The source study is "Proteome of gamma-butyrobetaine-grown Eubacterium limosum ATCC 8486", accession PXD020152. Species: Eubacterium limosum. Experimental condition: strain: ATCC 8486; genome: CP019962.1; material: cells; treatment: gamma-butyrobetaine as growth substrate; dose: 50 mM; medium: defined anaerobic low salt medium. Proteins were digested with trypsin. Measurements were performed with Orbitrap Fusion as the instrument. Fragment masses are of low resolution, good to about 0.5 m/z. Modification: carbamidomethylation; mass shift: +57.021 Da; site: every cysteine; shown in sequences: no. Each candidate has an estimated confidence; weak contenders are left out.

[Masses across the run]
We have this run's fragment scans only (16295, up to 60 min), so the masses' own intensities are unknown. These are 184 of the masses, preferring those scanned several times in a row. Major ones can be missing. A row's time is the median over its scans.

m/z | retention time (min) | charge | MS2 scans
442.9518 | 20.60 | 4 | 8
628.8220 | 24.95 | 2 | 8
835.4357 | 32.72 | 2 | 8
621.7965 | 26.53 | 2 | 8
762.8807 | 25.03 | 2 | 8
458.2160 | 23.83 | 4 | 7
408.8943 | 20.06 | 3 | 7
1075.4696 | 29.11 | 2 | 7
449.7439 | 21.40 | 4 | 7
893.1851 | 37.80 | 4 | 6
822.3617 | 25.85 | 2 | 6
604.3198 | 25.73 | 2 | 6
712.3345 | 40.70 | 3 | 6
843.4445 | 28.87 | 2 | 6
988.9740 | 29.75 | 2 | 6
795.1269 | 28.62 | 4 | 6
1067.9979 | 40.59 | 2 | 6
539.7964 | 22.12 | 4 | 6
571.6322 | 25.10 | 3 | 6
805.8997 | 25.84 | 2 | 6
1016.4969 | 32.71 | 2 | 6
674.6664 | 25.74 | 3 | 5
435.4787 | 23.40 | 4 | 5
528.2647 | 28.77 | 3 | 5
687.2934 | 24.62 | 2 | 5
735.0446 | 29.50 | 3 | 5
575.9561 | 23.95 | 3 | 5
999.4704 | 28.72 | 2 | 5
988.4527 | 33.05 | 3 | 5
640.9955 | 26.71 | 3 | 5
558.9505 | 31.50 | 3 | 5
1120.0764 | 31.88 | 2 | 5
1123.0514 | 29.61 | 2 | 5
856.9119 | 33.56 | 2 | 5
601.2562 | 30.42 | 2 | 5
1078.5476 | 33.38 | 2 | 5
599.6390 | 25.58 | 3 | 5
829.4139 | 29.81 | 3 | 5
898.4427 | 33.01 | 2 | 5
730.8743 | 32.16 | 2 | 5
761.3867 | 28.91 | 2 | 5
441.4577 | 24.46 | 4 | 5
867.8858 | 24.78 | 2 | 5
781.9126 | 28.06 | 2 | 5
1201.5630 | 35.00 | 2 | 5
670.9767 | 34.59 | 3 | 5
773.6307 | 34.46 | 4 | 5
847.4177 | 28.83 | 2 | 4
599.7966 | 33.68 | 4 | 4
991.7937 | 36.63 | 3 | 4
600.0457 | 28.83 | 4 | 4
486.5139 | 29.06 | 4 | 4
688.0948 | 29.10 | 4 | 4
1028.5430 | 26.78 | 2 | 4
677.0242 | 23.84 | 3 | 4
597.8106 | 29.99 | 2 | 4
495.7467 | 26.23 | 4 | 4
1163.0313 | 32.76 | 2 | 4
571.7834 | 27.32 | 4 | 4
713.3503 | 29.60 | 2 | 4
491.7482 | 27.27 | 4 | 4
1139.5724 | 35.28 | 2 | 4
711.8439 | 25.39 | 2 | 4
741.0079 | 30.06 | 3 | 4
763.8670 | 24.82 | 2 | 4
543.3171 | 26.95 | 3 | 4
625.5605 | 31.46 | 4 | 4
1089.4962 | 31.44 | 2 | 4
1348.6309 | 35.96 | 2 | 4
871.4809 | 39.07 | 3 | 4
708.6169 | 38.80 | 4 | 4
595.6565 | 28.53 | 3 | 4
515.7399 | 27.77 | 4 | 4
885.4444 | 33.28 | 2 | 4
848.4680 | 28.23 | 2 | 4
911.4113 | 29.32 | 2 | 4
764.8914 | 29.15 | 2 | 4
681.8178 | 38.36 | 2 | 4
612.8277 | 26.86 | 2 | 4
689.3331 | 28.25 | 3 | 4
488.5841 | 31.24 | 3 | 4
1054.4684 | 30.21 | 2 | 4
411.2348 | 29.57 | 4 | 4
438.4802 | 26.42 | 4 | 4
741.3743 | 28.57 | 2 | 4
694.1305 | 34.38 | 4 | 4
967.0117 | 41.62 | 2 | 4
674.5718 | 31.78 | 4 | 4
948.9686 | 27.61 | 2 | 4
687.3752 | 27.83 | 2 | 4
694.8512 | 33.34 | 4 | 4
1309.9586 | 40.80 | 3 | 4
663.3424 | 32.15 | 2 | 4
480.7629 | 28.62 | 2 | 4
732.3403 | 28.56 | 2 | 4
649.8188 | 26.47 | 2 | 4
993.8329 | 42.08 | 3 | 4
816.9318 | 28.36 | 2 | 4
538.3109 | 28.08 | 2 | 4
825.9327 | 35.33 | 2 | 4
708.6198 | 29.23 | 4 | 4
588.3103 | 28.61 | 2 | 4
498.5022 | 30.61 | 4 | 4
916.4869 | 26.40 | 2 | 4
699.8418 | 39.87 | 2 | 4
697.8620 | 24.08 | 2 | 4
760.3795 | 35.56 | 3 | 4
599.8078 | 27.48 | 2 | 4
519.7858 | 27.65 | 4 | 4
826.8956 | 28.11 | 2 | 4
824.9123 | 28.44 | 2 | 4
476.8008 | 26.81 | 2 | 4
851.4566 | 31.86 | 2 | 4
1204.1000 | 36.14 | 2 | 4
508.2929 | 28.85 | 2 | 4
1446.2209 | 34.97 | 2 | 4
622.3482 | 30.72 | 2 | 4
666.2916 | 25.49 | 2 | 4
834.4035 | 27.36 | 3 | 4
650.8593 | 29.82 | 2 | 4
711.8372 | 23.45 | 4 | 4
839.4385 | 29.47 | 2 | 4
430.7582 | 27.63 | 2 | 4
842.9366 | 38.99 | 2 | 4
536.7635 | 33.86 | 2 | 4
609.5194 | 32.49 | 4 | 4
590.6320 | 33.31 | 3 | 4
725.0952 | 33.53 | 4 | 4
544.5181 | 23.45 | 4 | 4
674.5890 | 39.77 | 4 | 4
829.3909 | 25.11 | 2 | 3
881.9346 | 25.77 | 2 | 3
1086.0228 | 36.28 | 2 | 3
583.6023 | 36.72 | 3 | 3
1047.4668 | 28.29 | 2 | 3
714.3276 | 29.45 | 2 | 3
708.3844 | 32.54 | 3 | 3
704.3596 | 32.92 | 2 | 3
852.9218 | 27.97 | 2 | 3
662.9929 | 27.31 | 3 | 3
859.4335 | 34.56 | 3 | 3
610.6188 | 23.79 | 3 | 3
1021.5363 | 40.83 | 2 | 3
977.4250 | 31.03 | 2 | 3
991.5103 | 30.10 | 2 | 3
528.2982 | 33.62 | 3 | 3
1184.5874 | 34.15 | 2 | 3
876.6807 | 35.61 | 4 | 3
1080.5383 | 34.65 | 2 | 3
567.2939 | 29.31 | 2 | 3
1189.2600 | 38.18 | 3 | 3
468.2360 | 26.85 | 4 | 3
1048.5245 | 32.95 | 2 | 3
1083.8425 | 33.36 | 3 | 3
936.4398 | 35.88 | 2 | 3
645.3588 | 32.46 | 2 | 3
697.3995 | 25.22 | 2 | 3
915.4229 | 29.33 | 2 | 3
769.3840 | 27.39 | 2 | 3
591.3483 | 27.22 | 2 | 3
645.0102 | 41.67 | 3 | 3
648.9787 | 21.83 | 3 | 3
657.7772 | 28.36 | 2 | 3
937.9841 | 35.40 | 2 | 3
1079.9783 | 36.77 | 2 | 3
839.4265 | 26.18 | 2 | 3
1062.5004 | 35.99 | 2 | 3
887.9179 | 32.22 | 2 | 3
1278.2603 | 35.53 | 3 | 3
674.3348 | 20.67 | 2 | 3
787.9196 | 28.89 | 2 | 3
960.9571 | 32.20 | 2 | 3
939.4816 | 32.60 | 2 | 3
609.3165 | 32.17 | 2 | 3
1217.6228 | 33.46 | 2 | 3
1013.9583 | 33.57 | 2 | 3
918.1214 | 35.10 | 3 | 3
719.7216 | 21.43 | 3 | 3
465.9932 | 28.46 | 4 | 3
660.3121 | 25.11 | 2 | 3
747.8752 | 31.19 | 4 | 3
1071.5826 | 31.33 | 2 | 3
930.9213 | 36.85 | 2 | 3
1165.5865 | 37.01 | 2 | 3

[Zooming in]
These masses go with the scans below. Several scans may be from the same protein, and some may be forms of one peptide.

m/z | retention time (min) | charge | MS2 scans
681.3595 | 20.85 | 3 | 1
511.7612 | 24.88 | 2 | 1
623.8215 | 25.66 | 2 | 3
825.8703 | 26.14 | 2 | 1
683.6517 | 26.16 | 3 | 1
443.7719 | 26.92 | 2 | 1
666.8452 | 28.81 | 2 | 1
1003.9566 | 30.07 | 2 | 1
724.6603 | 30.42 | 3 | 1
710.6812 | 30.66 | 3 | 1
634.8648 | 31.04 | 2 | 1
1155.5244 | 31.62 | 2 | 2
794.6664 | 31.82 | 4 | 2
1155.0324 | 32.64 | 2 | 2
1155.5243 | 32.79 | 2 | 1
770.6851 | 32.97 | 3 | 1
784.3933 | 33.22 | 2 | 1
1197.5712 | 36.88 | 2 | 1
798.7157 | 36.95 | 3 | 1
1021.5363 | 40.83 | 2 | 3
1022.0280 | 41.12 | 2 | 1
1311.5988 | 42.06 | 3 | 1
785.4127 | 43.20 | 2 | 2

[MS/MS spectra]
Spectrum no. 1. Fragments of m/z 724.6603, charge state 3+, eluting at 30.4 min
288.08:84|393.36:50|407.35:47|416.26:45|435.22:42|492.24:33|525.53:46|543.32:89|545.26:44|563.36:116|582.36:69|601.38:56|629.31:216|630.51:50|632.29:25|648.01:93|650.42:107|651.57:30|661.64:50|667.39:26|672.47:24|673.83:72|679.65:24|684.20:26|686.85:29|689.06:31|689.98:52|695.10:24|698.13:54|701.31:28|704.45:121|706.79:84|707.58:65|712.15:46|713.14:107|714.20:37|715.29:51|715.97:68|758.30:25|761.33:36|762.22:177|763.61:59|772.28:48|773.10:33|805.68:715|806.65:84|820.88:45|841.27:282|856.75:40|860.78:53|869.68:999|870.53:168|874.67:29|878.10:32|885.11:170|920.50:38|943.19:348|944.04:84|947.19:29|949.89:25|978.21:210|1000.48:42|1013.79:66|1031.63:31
Fragment assignments:
629.31	y5
582.36	y9²⁺
648.01	y10²⁺
704.45	y11²⁺
762.22	y12²⁺
805.68	y13²⁺
841.27	y14²⁺
869.68	y15²⁺
943.19	y16²⁺
1000.48	y17²⁺
288.08	b3
435.22	b4
492.24	b5
563.36	b6
650.42	b7
820.88	b15²⁺
1031.63	y8-H2O
545.26	b6-H2O
632.29	b7-H2O
630.51	y5+i
651.57	b7+i
Putative IDs:
1. DGDFGASDLMNYTRPEVER	99%

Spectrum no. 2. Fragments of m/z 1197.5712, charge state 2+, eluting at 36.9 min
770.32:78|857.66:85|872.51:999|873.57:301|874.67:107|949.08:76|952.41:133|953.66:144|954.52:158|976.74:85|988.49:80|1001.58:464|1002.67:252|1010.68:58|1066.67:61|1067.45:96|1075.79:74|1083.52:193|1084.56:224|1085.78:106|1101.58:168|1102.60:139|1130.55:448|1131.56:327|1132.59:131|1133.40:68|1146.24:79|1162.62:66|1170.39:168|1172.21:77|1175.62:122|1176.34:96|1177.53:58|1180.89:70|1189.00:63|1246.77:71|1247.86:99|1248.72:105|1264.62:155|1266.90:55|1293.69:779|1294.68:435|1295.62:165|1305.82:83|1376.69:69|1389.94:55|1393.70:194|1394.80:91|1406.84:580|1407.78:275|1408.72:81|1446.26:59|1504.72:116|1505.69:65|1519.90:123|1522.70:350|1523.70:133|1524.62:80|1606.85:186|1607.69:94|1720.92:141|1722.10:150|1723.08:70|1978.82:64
Fragment assignments:
872.51	y7
1001.58	y8
1130.55	y9
1293.69	y10
1406.84	y11
1519.90	y12
1606.85	y13
1720.92	y14
953.66	y16²⁺
1075.79	y18²⁺
988.49	b9
1101.58	b10
1264.62	b11
1393.70	b12
1522.70	b13
1066.67	y18-H2O²⁺
770.32	b7-H2O
1083.52	b10-H2O
1084.56	b10-NH3
1246.77	b11-H2O
1376.69	b12-NH3
1504.72	b13-H2O
873.57	y7+i
1002.67	y8+i
1102.60	b10+i
1131.56	y9+i
1294.68	y10+i
1394.80	b12+i
1407.78	y11+i
1523.70	b13+i
1607.69	y13+i
1722.10	y14+i
Putative IDs:
1. EDMLGQNSLLYEEPMNLIER	99%

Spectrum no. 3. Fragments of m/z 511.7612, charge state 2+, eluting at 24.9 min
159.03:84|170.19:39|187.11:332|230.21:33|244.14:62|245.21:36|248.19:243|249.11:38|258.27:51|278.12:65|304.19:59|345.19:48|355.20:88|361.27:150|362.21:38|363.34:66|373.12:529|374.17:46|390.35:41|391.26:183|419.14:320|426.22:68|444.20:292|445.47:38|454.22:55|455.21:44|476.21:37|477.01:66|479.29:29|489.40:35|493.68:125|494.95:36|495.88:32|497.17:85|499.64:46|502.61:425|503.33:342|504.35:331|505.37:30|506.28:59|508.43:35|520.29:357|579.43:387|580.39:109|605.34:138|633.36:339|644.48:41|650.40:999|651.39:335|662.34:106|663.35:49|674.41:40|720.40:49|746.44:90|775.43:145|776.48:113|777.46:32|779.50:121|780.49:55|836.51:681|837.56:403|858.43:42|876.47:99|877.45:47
Fragment assignments:
248.19	y2
361.27	y3
508.43	y4
579.43	y5
650.40	y6
779.50	y7
390.35	y7²⁺
836.51	y8
419.14	y8²⁺
187.11	b2
244.14	b3
373.12	b4
444.20	b5
662.34	b7
775.43	b8
876.47	b9
230.21	y2-H2O
355.20	b4-H2O
426.22	b5-H2O
497.17	b6-H2O
858.43	b9-H2O
159.03	a2
345.19	a4
502.61	parent-H2O²⁺
362.21	y3+i
374.17	b4+i
580.39	y5+i
651.39	y6+i
663.35	b7+i
780.49	y7+i
837.56	y8+i
877.45	b9+i
Putative IDs:
1. DAGEAAFITK	99%

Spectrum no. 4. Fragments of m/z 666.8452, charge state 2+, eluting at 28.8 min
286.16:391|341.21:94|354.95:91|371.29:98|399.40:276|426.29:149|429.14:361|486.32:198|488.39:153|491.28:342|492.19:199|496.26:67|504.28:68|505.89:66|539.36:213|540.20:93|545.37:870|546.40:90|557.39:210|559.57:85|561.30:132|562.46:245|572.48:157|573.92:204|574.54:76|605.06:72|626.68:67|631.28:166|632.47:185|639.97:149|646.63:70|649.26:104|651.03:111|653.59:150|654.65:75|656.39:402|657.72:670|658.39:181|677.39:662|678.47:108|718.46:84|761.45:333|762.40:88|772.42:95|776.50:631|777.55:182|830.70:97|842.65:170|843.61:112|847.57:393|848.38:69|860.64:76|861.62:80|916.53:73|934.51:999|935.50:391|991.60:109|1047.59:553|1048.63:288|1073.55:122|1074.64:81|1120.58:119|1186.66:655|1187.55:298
Fragment assignments:
491.28	y4
562.46	y5
677.39	y6
776.50	y7
847.57	y8
934.51	y9
1047.59	y10
573.92	y11²⁺
286.16	b3
399.40	b4
486.32	b5
557.39	b6
656.39	b7
1073.55	b11
1186.66	b12
545.37	y5-NH3
916.53	y9-H2O
539.36	b6-H2O
371.29	a4
657.72	parent-H2O²⁺
540.20	b6-H2O+i
546.40	y5-NH3+i
678.47	y6+i
777.55	y7+i
848.38	y8+i
935.50	y9+i
1048.63	y10+i
1074.64	b11+i
1187.55	b12+i
Putative IDs:
1. DAVISAVDACALK	99%

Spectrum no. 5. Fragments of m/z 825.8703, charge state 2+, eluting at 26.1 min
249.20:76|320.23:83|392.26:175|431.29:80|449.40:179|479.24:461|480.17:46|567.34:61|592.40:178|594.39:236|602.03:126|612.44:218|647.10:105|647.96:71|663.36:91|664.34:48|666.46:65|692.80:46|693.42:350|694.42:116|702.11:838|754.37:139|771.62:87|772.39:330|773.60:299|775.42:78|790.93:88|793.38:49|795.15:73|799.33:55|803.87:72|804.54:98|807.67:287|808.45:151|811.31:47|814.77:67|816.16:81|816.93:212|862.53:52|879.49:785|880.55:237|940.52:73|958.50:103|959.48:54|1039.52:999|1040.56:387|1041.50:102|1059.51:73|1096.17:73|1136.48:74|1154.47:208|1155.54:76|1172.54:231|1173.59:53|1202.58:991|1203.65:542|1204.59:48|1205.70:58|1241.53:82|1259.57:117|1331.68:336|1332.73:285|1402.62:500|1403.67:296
Fragment assignments:
392.26	y4
479.24	y5
592.40	y6
693.42	y7
879.49	y9
1039.52	y10
1202.58	y11
602.03	y11²⁺
1331.68	y12
666.46	y12²⁺
1402.62	y13
702.11	y13²⁺
775.42	y14²⁺
249.20	b2
320.23	b3
449.40	b4
612.44	b5
772.39	b6
958.50	b8
1059.51	b9
1172.54	b10
1259.57	b11
804.54	y8-H2O
862.53	y9-NH3
431.29	b4-H2O
594.39	b5-H2O
754.37	b6-H2O
811.31	b7-H2O
940.52	b8-H2O
1154.47	b10-H2O
1241.53	b11-H2O
816.93	parent-H2O²⁺
480.17	y5+i
694.42	y7+i
880.55	y9+i
959.48	b8+i
1040.56	y10+i
1173.59	b10+i
1203.65	y11+i
1332.73	y12+i
1403.67	y13+i
Putative IDs:
1. TFAEYCGETLSSSAK	99%

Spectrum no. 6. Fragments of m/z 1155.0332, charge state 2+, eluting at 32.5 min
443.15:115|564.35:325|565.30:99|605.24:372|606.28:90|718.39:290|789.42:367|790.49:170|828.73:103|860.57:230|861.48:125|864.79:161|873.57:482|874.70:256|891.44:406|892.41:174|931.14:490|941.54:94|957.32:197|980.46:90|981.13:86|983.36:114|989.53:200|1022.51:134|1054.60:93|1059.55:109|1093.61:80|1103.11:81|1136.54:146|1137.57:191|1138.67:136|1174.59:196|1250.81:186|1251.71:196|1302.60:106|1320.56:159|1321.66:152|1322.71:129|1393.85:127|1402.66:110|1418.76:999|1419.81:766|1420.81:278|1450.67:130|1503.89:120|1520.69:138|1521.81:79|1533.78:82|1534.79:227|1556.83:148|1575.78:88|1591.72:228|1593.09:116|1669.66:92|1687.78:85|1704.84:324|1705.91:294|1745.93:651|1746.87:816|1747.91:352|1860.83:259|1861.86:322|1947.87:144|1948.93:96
Fragment assignments:
605.24	y5
718.39	y6
789.42	y7
860.57	y8
989.53	y9
1136.54	y10
1321.66	y12
1418.76	y13
1533.78	y14
1745.93	y16
873.57	y16²⁺
1860.83	y17
931.14	y17²⁺
980.46	y18²⁺
564.35	b5
891.44	b8
1059.55	b10
1320.56	b12
1520.69	b14
1591.72	b15
1704.84	b16
1947.87	b18
1302.60	b12-H2O
1687.78	b16-NH3
565.30	b5+i
606.28	y5+i
790.49	y7+i
861.48	y8+i
892.41	b8+i
1322.71	y12+i
1419.81	y13+i
1521.81	b14+i
1705.91	b16+i
1746.87	y16+i
1861.86	y17+i
1948.93	b18+i
Putative IDs:
1. TTFVDPDDPANFEAAINENTK	99%

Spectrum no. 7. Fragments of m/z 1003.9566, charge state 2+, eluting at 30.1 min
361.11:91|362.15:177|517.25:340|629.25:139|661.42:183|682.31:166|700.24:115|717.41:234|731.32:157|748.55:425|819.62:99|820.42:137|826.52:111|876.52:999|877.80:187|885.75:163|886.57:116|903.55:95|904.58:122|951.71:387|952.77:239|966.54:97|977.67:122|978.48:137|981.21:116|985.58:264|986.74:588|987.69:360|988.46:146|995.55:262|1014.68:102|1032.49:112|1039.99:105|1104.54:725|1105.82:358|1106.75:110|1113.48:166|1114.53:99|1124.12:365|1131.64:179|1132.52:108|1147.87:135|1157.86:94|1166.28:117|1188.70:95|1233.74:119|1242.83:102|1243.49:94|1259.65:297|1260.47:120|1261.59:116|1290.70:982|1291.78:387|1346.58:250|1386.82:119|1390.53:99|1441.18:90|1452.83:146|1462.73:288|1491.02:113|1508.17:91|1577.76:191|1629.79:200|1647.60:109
Fragment assignments:
517.25	y5
661.42	y7
748.55	y8
819.62	y9
876.52	y10
1104.54	y12
1290.70	y13
1462.73	y15
1577.76	y16
717.41	b7
903.55	b8
1131.64	b10
1188.70	b11
1259.65	b12
1346.58	b13
629.25	b6-NH3
985.58	b9-NH3
1113.48	b10-H2O
1629.79	b17-NH3
1132.52	b10+i
1260.47	b12+i
1291.78	y13+i
Putative IDs:
1. DNSLDTAWVEGASGSGVGER	99%

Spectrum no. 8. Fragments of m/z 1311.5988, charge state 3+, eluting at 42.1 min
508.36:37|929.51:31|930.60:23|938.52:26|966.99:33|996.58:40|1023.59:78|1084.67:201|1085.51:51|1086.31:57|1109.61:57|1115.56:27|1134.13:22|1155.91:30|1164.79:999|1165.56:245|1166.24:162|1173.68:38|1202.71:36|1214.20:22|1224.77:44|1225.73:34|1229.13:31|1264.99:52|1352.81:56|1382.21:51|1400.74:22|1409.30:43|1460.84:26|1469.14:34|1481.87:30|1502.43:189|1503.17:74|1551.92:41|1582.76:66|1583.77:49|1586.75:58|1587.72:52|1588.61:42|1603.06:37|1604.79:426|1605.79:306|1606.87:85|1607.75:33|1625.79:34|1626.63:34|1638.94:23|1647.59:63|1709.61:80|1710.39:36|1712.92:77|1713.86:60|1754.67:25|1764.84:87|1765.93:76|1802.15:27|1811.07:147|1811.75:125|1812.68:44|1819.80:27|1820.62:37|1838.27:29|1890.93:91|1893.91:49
Fragment assignments:
508.36	y4
996.58	y8
1109.61	y9
1224.77	y10
1352.81	y11
1481.87	y12
1582.76	y13
1084.67	y18²⁺
1164.79	y19²⁺
1214.20	y20²⁺
1409.30	y24²⁺
1502.43	y26²⁺
1551.92	y27²⁺
1709.61	y30²⁺
929.51	b9
1115.56	b11
1202.71	b12
1604.79	b16
1764.84	b17
1712.92	b31²⁺
1819.80	b33²⁺
1586.75	b16-H2O
1811.07	b33-H2O²⁺
930.60	b9+i
1225.73	y10+i
1583.77	y13+i
1605.79	b16+i
1765.93	b17+i
Putative IDs:
1. TQPSTPAFVGESDSTVCPDELMTEQDIEEVMTIFK as its M+1 isotope	90%

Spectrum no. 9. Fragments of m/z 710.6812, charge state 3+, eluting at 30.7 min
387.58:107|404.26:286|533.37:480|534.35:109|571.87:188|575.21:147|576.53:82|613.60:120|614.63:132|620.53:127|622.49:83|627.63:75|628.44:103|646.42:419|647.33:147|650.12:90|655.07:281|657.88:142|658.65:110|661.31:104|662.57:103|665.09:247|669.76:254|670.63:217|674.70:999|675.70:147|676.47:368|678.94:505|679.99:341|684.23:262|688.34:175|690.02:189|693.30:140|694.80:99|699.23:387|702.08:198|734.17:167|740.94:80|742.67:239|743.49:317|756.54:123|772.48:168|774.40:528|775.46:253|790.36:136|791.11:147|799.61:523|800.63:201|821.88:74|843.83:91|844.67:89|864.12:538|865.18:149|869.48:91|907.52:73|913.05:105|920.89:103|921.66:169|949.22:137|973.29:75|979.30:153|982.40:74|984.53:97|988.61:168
Fragment assignments:
404.26	y3
533.37	y4
646.42	y5
774.40	y6
988.61	y8
772.48	b7
869.48	b8
982.40	b9
571.87	b10²⁺
678.94	b12²⁺
799.61	b14²⁺
864.12	b15²⁺
622.49	b11²⁺ or y10-H2O²⁺
628.44	b5 or y5-H2O
534.35	y4+i
647.33	y5+i
775.46	y6+i
Putative IDs:
1. VHLYDGSPLCTLQLENDR	99%

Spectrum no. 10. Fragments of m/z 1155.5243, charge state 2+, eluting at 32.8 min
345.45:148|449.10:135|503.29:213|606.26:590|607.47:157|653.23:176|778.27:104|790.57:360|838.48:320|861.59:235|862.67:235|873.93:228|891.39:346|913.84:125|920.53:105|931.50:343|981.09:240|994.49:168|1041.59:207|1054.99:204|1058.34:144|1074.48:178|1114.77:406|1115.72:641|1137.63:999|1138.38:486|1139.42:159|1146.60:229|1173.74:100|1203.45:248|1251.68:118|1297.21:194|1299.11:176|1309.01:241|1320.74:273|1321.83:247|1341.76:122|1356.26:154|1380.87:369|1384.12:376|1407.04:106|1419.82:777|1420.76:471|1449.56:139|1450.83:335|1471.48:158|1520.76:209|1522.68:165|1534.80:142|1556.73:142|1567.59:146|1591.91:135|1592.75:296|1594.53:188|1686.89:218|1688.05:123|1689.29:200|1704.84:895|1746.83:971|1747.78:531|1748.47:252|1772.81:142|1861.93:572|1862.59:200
Against scan 6, this peptide measures about 0.98 Da heavier. Recurring here: that scan's b8, b12, b14, b15, b16, y16²⁺ and y17²⁺.
Fragment assignments:
606.26	y5
790.57	y7
861.59	y8
1137.63	y10
1251.68	y11
1419.82	y13
1534.80	y14
1746.83	y16
873.93	y16²⁺
1861.93	y17
931.50	y17²⁺
981.09	y18²⁺
449.10	b4
891.39	b8
1173.74	b11
1320.74	b12
1449.56	b13
1520.76	b14
1591.91	b15
1704.84	b16
1041.59	b10-H2O
1686.89	b16-H2O
1146.60	parent-H2O²⁺
1321.83	b12+i
1420.76	y13+i
1688.05	b16-H2O+i
1747.78	y16+i
Putative IDs:
1. TTFVDPDDPANFEAAINEN[Deamidated]TK	65%
2. TTFVDPDDPANFEAAIN[Deamidated]ENTK	30%

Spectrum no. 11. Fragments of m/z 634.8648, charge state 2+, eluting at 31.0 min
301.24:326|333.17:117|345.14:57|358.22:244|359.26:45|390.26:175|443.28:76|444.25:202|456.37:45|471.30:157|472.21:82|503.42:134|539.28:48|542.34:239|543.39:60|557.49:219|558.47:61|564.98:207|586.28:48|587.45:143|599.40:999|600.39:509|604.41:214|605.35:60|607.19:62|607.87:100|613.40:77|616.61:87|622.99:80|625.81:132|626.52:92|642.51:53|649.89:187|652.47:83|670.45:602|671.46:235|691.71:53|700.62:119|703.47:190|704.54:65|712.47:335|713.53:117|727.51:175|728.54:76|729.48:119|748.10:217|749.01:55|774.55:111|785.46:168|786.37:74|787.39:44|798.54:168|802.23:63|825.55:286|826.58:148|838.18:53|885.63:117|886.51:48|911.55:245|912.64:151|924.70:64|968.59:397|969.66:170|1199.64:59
Fragment assignments:
301.24	y3
358.22	y4
471.30	y5
542.34	y6
599.40	y7
712.47	y8
825.55	y9
924.70	y10
345.14	b4
444.25	b5
670.45	b7
727.51	b8
798.54	b9
911.55	b10
968.59	b11
539.28	b6-H2O
652.47	b7-H2O
642.51	a7
625.81	parent-H2O²⁺
359.26	y4+i
543.39	y6+i
600.39	y7+i
671.46	b7+i
713.53	y8+i
728.54	b8+i
826.58	y9+i
912.64	b10+i
969.66	b11+i
Putative IDs:
1. ASDAVLLGALGGPK	99%

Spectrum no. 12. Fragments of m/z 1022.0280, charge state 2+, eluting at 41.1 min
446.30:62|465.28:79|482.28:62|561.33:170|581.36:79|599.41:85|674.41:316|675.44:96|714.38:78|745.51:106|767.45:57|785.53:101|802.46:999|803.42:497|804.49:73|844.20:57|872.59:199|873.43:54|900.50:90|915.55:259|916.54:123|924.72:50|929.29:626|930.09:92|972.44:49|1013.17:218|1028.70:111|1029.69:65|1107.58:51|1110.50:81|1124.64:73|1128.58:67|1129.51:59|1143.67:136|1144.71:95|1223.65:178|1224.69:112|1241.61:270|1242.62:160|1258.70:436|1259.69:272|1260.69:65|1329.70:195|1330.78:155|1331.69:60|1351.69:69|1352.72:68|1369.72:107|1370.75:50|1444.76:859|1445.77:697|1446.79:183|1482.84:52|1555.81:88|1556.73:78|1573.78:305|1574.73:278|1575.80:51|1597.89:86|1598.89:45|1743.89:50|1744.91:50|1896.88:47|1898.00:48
Fragment assignments:
446.30	y4
561.33	y5
674.41	y6
745.51	y7
802.46	y8
915.55	y9
1028.70	y10
1143.67	y11
1258.70	y12
1329.70	y13
1444.76	y14
1573.78	y15
844.20	y16²⁺
1743.89	y17
929.29	y18²⁺
972.44	y19²⁺
599.41	b6
714.38	b7
785.53	b8
900.50	b9
1128.58	b11
1241.61	b12
1369.72	b14
1482.84	b15
1597.89	b16
1896.88	b19
1555.81	y15-H2O
581.36	b6-H2O
767.45	b8-H2O
1110.50	b11-H2O
1223.65	b12-H2O
1351.69	b14-H2O
872.59	y17²⁺ or a9
1013.17	parent-H2O²⁺
675.44	y6+i
803.42	y8+i
916.54	y9+i
1029.69	y10+i
1129.51	b11+i
1144.71	y11+i
1224.69	b12-H2O+i
1242.62	b12+i
1259.69	y12+i
1330.78	y13+i
1370.75	b14+i
1445.77	y14+i
1574.73	y15+i
1598.89	b16+i
1744.91	y17+i
1898.00	b19+i
Putative IDs:
1. VSIGLEN[Deamidated]ADDLIGALDDALK	98%

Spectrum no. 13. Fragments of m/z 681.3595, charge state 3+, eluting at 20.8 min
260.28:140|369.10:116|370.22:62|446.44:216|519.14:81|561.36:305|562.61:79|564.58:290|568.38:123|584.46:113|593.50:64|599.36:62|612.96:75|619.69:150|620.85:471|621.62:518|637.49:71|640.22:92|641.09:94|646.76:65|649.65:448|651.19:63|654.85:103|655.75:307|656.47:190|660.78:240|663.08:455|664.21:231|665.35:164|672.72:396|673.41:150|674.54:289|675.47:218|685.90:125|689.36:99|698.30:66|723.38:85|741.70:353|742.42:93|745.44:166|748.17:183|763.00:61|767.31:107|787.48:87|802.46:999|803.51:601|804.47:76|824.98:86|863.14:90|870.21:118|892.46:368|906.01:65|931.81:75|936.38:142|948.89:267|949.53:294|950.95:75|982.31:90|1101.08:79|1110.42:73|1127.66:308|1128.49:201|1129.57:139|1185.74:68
Relative to scan 12, the neutral mass is about 0.98 Da lighter. The peaks in common include scan 12's b6, y4, y5, y6, y7 and y8.
Fragment assignments:
260.28	y2
446.44	y4
561.36	y5
674.54	y6
745.44	y7
802.46	y8
599.36	b6
1127.66	b11
564.58	b11²⁺
620.85	b12²⁺
649.65	b13²⁺
741.70	b15²⁺
948.89	b19²⁺
863.14	y17-H2O²⁺
656.47	y6-H2O or y13-H2O²⁺
803.51	y8+i
1128.49	b11+i
Putative IDs:
1. VSIGLENADDLIGALDDALK	90%

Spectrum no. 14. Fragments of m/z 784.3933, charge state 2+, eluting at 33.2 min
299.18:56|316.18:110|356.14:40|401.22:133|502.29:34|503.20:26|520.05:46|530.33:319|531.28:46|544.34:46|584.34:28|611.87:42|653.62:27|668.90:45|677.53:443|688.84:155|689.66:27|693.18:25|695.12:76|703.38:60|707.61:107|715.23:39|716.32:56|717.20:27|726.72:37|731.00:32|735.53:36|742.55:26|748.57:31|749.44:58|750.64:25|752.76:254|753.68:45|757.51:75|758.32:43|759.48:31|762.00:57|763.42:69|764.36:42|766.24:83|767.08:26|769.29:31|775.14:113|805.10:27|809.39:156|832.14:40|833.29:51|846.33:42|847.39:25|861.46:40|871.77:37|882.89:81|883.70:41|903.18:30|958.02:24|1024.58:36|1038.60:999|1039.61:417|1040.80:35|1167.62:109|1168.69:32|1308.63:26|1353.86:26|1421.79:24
Fragment assignments:
544.34	y5
707.61	y6
1038.60	y9
1167.62	y10
584.34	y10²⁺
1353.86	y11
677.53	y11²⁺
401.22	b3
530.33	b4
861.46	b7
1024.58	b8
1308.63	b11
1421.79	b12
502.29	a4
775.14	parent-H2O²⁺
531.28	b4+i
1039.61	y9+i
1168.69	y10+i
Putative IDs:
1. DVWEPAYYNAVLK	99%

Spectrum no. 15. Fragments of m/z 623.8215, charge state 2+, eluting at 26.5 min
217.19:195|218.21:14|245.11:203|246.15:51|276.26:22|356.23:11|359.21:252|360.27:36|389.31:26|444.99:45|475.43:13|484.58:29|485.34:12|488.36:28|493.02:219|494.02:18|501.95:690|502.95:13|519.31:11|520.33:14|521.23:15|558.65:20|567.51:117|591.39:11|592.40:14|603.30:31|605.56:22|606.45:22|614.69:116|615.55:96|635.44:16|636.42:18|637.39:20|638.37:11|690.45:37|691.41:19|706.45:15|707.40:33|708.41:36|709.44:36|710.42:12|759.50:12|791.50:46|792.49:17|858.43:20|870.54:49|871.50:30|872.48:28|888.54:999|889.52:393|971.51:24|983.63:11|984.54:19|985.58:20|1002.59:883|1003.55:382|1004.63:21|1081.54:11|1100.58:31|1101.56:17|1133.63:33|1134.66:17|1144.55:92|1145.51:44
Fragment assignments:
276.26	y2
389.31	y3
488.36	y4
603.30	y5
690.45	y6
791.50	y7
888.54	y8
444.99	y8²⁺
1002.59	y9
501.95	y9²⁺
1133.63	y10
567.51	y10²⁺
245.11	b2
359.21	b3
858.43	b8
971.51	b9
1100.58	b10
870.54	y8-H2O
985.58	y9-NH3
493.02	y9-H2O²⁺
217.19	a2
614.69	parent-H2O²⁺
360.27	b3+i
691.41	y6+i
792.49	y7+i
889.52	y8+i
1003.55	y9+i
1101.56	b10+i
1134.66	y10+i
Putative IDs:
1. IMNPTSDVLEK	99%

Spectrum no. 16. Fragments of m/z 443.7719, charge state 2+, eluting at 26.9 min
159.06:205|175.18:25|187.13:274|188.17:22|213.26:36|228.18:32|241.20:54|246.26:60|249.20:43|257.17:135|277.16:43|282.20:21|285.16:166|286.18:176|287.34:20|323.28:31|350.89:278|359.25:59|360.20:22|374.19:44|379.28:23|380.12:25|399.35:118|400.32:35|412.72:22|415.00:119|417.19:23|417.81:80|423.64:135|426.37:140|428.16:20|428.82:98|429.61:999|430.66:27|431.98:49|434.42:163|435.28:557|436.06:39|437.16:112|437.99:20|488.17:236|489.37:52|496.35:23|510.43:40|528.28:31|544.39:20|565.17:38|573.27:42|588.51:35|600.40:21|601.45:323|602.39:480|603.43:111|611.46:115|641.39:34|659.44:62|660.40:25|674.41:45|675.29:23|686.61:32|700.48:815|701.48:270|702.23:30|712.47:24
Fragment assignments:
175.18	y1
246.26	y2
359.25	y3
601.45	y5
700.48	y6
350.89	y6²⁺
187.13	b2
286.18	b3
399.35	b4
528.28	b5
641.39	b6
712.47	b7
228.18	y2-H2O
510.43	b5-H2O
159.06	a2
701.48	y6+i
Putative IDs:
1. SVVLEIAR	99%

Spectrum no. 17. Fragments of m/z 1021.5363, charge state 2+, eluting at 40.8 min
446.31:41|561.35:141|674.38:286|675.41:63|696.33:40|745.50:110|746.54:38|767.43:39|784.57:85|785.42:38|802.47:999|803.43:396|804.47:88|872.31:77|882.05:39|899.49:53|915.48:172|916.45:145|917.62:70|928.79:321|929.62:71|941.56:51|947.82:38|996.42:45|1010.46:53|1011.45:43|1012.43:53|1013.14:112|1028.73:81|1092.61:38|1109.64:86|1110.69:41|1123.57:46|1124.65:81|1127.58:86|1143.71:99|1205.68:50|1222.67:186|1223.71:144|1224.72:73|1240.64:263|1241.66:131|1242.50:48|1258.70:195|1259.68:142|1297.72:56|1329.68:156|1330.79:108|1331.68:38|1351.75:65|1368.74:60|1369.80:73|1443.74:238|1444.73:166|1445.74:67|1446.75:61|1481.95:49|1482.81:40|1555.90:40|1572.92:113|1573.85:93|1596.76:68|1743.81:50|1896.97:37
Same neutral mass as scan 13, in a different charge state, but 20 min later. The peaks in common include that scan's b11, y4, y5, y6, y7 and y8.
Fragment assignments:
446.31	y4
561.35	y5
674.38	y6
745.50	y7
802.47	y8
915.48	y9
1028.73	y10
1143.71	y11
1258.70	y12
1329.68	y13
1443.74	y14
1572.92	y15
928.79	y18²⁺
784.57	b8
899.49	b9
1127.58	b11
1240.64	b12
1297.72	b13
1368.74	b14
1481.95	b15
1596.76	b16
1555.90	y15-NH3
696.33	b7-NH3
767.43	b8-NH3
996.42	b10-H2O
1109.64	b11-H2O
1222.67	b12-H2O
1351.75	b14-NH3
675.41	y6+i
746.54	y7+i
803.43	y8+i
1223.71	b12-H2O+i
1259.68	y12+i
1330.79	y13+i
1444.73	y14+i
1482.81	b15+i
1573.85	y15+i
Putative IDs:
1. VSIGLENADDLIGALDDALK	99%

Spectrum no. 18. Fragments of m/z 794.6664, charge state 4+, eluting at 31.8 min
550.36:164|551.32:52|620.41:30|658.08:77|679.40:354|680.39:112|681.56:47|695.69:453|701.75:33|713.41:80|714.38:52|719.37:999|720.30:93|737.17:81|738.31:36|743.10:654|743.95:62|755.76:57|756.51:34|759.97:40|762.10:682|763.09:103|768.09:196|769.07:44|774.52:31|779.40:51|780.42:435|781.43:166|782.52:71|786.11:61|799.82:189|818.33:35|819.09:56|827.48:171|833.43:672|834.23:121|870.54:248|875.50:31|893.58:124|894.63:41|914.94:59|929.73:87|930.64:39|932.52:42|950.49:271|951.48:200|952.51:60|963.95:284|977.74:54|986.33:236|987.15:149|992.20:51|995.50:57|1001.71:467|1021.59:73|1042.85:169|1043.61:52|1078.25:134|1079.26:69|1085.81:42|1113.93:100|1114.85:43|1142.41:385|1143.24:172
Fragment assignments:
679.40	y5
780.42	y6
893.58	y7
950.49	y8
929.73	b18²⁺
986.33	b19²⁺
1042.85	b20²⁺
1113.93	b22²⁺
743.10	b22³⁺
1142.41	b23²⁺
762.10	b23³⁺
833.43	b25³⁺
875.50	y7-H2O
932.52	y8-H2O
550.36	y4 or b5
695.69	b20³⁺ or y13²⁺
719.37	y20³⁺ or b21³⁺
1078.25	y20²⁺ or b21²⁺
680.39	y5+i
894.63	y7+i
951.48	y8+i
Putative IDs:
1. SLVIHPATTTHQQLSGDALLAAGITEDM[Oxidation]IR	99%

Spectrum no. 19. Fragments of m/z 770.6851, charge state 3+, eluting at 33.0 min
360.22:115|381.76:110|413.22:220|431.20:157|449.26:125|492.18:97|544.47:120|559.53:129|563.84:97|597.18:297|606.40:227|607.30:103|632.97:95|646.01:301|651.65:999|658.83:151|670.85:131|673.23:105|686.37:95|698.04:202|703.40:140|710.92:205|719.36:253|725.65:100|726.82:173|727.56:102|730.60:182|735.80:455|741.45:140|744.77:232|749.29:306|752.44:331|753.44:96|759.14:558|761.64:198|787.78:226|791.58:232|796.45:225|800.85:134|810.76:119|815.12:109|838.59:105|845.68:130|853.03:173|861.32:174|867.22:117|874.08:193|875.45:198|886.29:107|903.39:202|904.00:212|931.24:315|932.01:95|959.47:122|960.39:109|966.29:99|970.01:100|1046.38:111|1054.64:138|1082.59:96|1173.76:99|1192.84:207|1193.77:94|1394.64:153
Fragment assignments:
492.18	y4
606.40	y5
719.36	y6
360.22	y6²⁺
861.32	y8
874.08	y16²⁺
931.24	y17²⁺
1054.64	y19²⁺
449.26	b4
725.65	b13²⁺
796.45	b15²⁺
853.03	b16²⁺
1082.59	b20²⁺
651.65	b12-H2O²⁺
431.20	b4-H2O or y8²⁺
607.30	y5+i
Putative IDs:
1. TTFVDPDDPANFEAAINEN[Deamidated]TK	70%
2. TTFVDPDDPANFEAAIN[Deamidated]ENTK	10%
3. something unlisted	20%

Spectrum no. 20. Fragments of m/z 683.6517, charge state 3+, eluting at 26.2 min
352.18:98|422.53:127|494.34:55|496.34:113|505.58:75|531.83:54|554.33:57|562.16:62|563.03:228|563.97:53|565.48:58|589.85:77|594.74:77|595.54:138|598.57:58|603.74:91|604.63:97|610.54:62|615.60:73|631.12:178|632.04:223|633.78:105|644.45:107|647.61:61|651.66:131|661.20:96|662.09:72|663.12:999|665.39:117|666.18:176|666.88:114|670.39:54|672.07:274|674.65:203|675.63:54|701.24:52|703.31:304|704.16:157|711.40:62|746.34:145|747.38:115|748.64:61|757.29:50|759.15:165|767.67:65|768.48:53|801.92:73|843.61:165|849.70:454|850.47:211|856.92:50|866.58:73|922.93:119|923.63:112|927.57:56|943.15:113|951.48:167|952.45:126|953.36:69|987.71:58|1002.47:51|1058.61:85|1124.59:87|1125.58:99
Fragment assignments:
631.12	y6
746.34	y7
843.61	y8
1058.61	y11
598.57	y12²⁺
703.31	y14²⁺
849.70	y16²⁺
922.93	y17²⁺
951.48	y18²⁺
352.18	b3
496.34	b8²⁺
603.74	b11²⁺
801.92	b15²⁺
Putative IDs:
1. FGM[Oxidation]YEPIHGSAPDIAGQDK	99%

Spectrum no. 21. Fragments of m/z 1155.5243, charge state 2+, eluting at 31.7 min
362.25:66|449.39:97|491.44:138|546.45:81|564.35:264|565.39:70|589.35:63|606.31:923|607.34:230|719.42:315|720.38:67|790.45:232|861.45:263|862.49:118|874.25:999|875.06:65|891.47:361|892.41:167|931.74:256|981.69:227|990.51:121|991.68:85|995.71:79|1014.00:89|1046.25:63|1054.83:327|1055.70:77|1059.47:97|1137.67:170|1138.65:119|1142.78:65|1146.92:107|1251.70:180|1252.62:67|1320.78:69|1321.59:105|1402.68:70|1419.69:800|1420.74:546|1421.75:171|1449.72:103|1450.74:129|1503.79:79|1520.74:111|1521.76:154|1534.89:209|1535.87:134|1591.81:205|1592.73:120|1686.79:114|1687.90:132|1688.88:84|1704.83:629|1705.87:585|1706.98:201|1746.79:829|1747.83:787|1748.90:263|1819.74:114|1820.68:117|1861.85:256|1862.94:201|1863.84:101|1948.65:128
Relative to scan 6, this peptide measures about 0.98 Da heavier. The peaks in common include scan 6's b5, b8, b10, b12, b14, b15 and b16.
Fragment assignments:
362.25	y3
491.44	y4
606.31	y5
719.42	y6
790.45	y7
861.45	y8
990.51	y9
1137.67	y10
1251.70	y11
1419.69	y13
1534.89	y14
1746.79	y16
874.25	y16²⁺
1861.85	y17
931.74	y17²⁺
1054.83	y19²⁺
449.39	b4
564.35	b5
891.47	b8
1059.47	b10
1320.78	b12
1449.72	b13
1520.74	b14
1591.81	b15
1704.83	b16
1819.74	b17
589.35	y5-NH3
1402.68	y13-NH3
546.45	b5-H2O
1503.79	b14-NH3
1686.79	b16-H2O
1687.90	b16-NH3
565.39	b5+i
607.34	y5+i
720.38	y6+i
862.49	y8+i
892.41	b8+i
991.68	y9+i
1138.65	y10+i
1252.62	y11+i
1420.74	y13+i
1535.87	y14+i
1592.73	b15+i
1688.88	b16-NH3+i
1705.87	b16+i
1747.83	y16+i
1820.68	b17+i
1862.94	y17+i
Putative IDs:
1. TTFVDPDDPANFEAAIN[Deamidated]ENTK	90%
2. TTFVDPDDPANFEAAINEN[Deamidated]TK	5%

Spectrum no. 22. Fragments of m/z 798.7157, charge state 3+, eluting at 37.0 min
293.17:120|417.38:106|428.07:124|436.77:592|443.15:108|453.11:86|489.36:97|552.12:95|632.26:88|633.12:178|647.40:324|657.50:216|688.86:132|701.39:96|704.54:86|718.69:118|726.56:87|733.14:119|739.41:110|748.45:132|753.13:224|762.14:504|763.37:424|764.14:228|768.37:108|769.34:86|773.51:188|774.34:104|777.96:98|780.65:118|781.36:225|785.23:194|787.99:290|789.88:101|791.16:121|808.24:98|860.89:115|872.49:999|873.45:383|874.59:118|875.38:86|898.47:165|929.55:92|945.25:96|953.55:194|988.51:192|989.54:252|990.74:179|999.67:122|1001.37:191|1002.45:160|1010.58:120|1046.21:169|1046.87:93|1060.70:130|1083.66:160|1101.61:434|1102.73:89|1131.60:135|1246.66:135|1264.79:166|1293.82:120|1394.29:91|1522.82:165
The same neutral mass as scan 2, in a different charge state and at about the same time. Shared peaks include that scan's b9, b10, b11, b13, y7, y10 and y16²⁺.
Fragment assignments:
417.38	y3
872.49	y7
436.77	y7²⁺
1293.82	y10
647.40	y10²⁺
860.89	y14²⁺
953.55	y16²⁺
489.36	b4
988.51	b9
1101.61	b10
1264.79	b11
633.12	b11²⁺
1522.82	b13
762.14	b13²⁺
989.54	b17²⁺
1046.21	b18²⁺
1246.66	b11-H2O
753.13	b13-H2O²⁺
873.45	y7+i
1102.73	b10+i
Putative IDs:
1. EDMLGQNSLLYEEPMNLIER	99%

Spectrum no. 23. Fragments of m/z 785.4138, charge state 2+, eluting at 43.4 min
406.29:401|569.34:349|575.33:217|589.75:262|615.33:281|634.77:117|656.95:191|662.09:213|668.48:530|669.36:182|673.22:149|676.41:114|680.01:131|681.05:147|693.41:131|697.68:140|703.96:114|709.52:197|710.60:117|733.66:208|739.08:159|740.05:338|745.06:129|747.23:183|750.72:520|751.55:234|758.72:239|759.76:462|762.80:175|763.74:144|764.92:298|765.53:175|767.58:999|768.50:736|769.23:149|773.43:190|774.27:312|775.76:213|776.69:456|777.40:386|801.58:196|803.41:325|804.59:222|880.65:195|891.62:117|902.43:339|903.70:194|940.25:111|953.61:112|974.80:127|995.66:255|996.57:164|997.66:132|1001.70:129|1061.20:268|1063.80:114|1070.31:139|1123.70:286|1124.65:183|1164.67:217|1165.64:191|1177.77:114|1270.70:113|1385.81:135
Fragment assignments:
406.29	y4
569.34	y5
668.48	y6
767.58	y7
880.65	y8
995.66	y9
1123.70	y11
1270.70	y12
1385.81	y13
693.41	y13²⁺
575.33	b6
803.41	b8
902.43	b9
1001.70	b10
1164.67	b11
776.69	parent-H2O²⁺
669.36	y6+i
996.57	y9+i
1124.65	y11+i
1165.64	b11+i
Putative IDs:
1. ALDFGADIVVYSATK	99%

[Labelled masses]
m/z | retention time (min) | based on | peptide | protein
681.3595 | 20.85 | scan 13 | VSIGLENADDLIGALDDALK | O-acetylhomoserine aminocarboxypropyltransferase (A0AAC9QSA2)
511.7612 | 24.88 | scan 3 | DAGEAAFITK | O-acetylhomoserine aminocarboxypropyltransferase (A0AAC9QSA2)
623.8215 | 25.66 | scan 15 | IMNPTSDVLEK | O-acetylhomoserine aminocarboxypropyltransferase (A0AAC9QSA2)
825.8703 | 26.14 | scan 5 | TFAEYCGETLSSSAK | ATP-binding protein (A0ABT5UKL0)
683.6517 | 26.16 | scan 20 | FGM[Oxidation]YEPIHGSAPDIAGQDK | leuB
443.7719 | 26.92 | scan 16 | SVVLEIAR | leuB
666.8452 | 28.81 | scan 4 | DAVISAVDACALK | proC
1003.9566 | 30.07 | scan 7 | DNSLDTAWVEGASGSGVGER | NAD glycohydrolase translocation F5/8 type C domain-containing protein (A0AAC9QWY3)
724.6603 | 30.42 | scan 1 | DGDFGASDLMNYTRPEVER | leuB
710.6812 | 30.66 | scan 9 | VHLYDGSPLCTLQLENDR | NAD glycohydrolase translocation F5/8 type C domain-containing protein (A0AAC9QWY3)
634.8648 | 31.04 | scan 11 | ASDAVLLGALGGPK | leuB
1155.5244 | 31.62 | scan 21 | TTFVDPDDPANFEAAIN[Deamidated]ENTK (site uncertain) | O-acetylhomoserine aminocarboxypropyltransferase (A0AAC9QSA2)
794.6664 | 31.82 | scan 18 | SLVIHPATTTHQQLSGDALLAAGITEDM[Oxidation]IR | O-acetylhomoserine aminocarboxypropyltransferase (A0AAC9QSA2)
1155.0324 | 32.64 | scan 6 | TTFVDPDDPANFEAAINENTK | O-acetylhomoserine aminocarboxypropyltransferase (A0AAC9QSA2)
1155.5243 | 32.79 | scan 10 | TTFVDPDDPANFEAAINEN[Deamidated]TK (site uncertain) | O-acetylhomoserine aminocarboxypropyltransferase (A0AAC9QSA2)
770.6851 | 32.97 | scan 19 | TTFVDPDDPANFEAAINEN[Deamidated]TK (uncertain) | O-acetylhomoserine aminocarboxypropyltransferase (A0AAC9QSA2), if the peptide is right
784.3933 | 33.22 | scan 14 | DVWEPAYYNAVLK | ATP-binding protein (A0ABT5UKL0)
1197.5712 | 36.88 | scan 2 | EDMLGQNSLLYEEPMNLIER | ATP-binding protein (A0ABT5UKL0)
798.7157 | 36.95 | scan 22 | EDMLGQNSLLYEEPMNLIER | ATP-binding protein (A0ABT5UKL0)
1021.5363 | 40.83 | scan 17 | VSIGLENADDLIGALDDALK | O-acetylhomoserine aminocarboxypropyltransferase (A0AAC9QSA2)
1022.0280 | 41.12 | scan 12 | VSIGLEN[Deamidated]ADDLIGALDDALK | O-acetylhomoserine aminocarboxypropyltransferase (A0AAC9QSA2)
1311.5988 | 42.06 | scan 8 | TQPSTPAFVGESDSTVCPDELMTEQDIEEVMTIFK as its M+1 isotope | proC
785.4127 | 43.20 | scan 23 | ALDFGADIVVYSATK | O-acetylhomoserine aminocarboxypropyltransferase (A0AAC9QSA2)

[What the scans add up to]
- Scans 1, 11, 16 and 20: 4 peptides of 3-isopropylmalate dehydrogenase (leuB, A0AAC9QY65). These scans cover residues 65-78, 149-167, 200-207 and 270-288 of its 353 residues.
- Scans 2, 5, 14 and 22: 3 peptides of ATP-binding protein (PTZ04_01890, A0ABT5UKL0). These scans cover residues 68-82 and 220-252 of its 474 residues.
- Scans 3, 6, 10, 12, 13, 15, 17, 18, 21 and 23: 6 peptides of O-acetylhomoserine aminocarboxypropyltransferase (B2M23_03855, A0AAC9QSA2). These scans cover residues 60-70, 130-150, 195-209, 254-263 and 376-425 of its 429 residues. Scan 19 may belong here too.
- Scans 4 and 8: 2 peptides of Pyrroline-5-carboxylate reductase (proC, A0AAC9QVC7). These scans cover residues 118-152 and 250-262 of its 269 residues.
- Scans 7 and 9: 2 peptides of NAD glycohydrolase translocation F5/8 type C domain-containing protein (B2M23_17595, A0AAC9QWY3). These scans cover residues 144-163 and 201-218 of its 265 residues.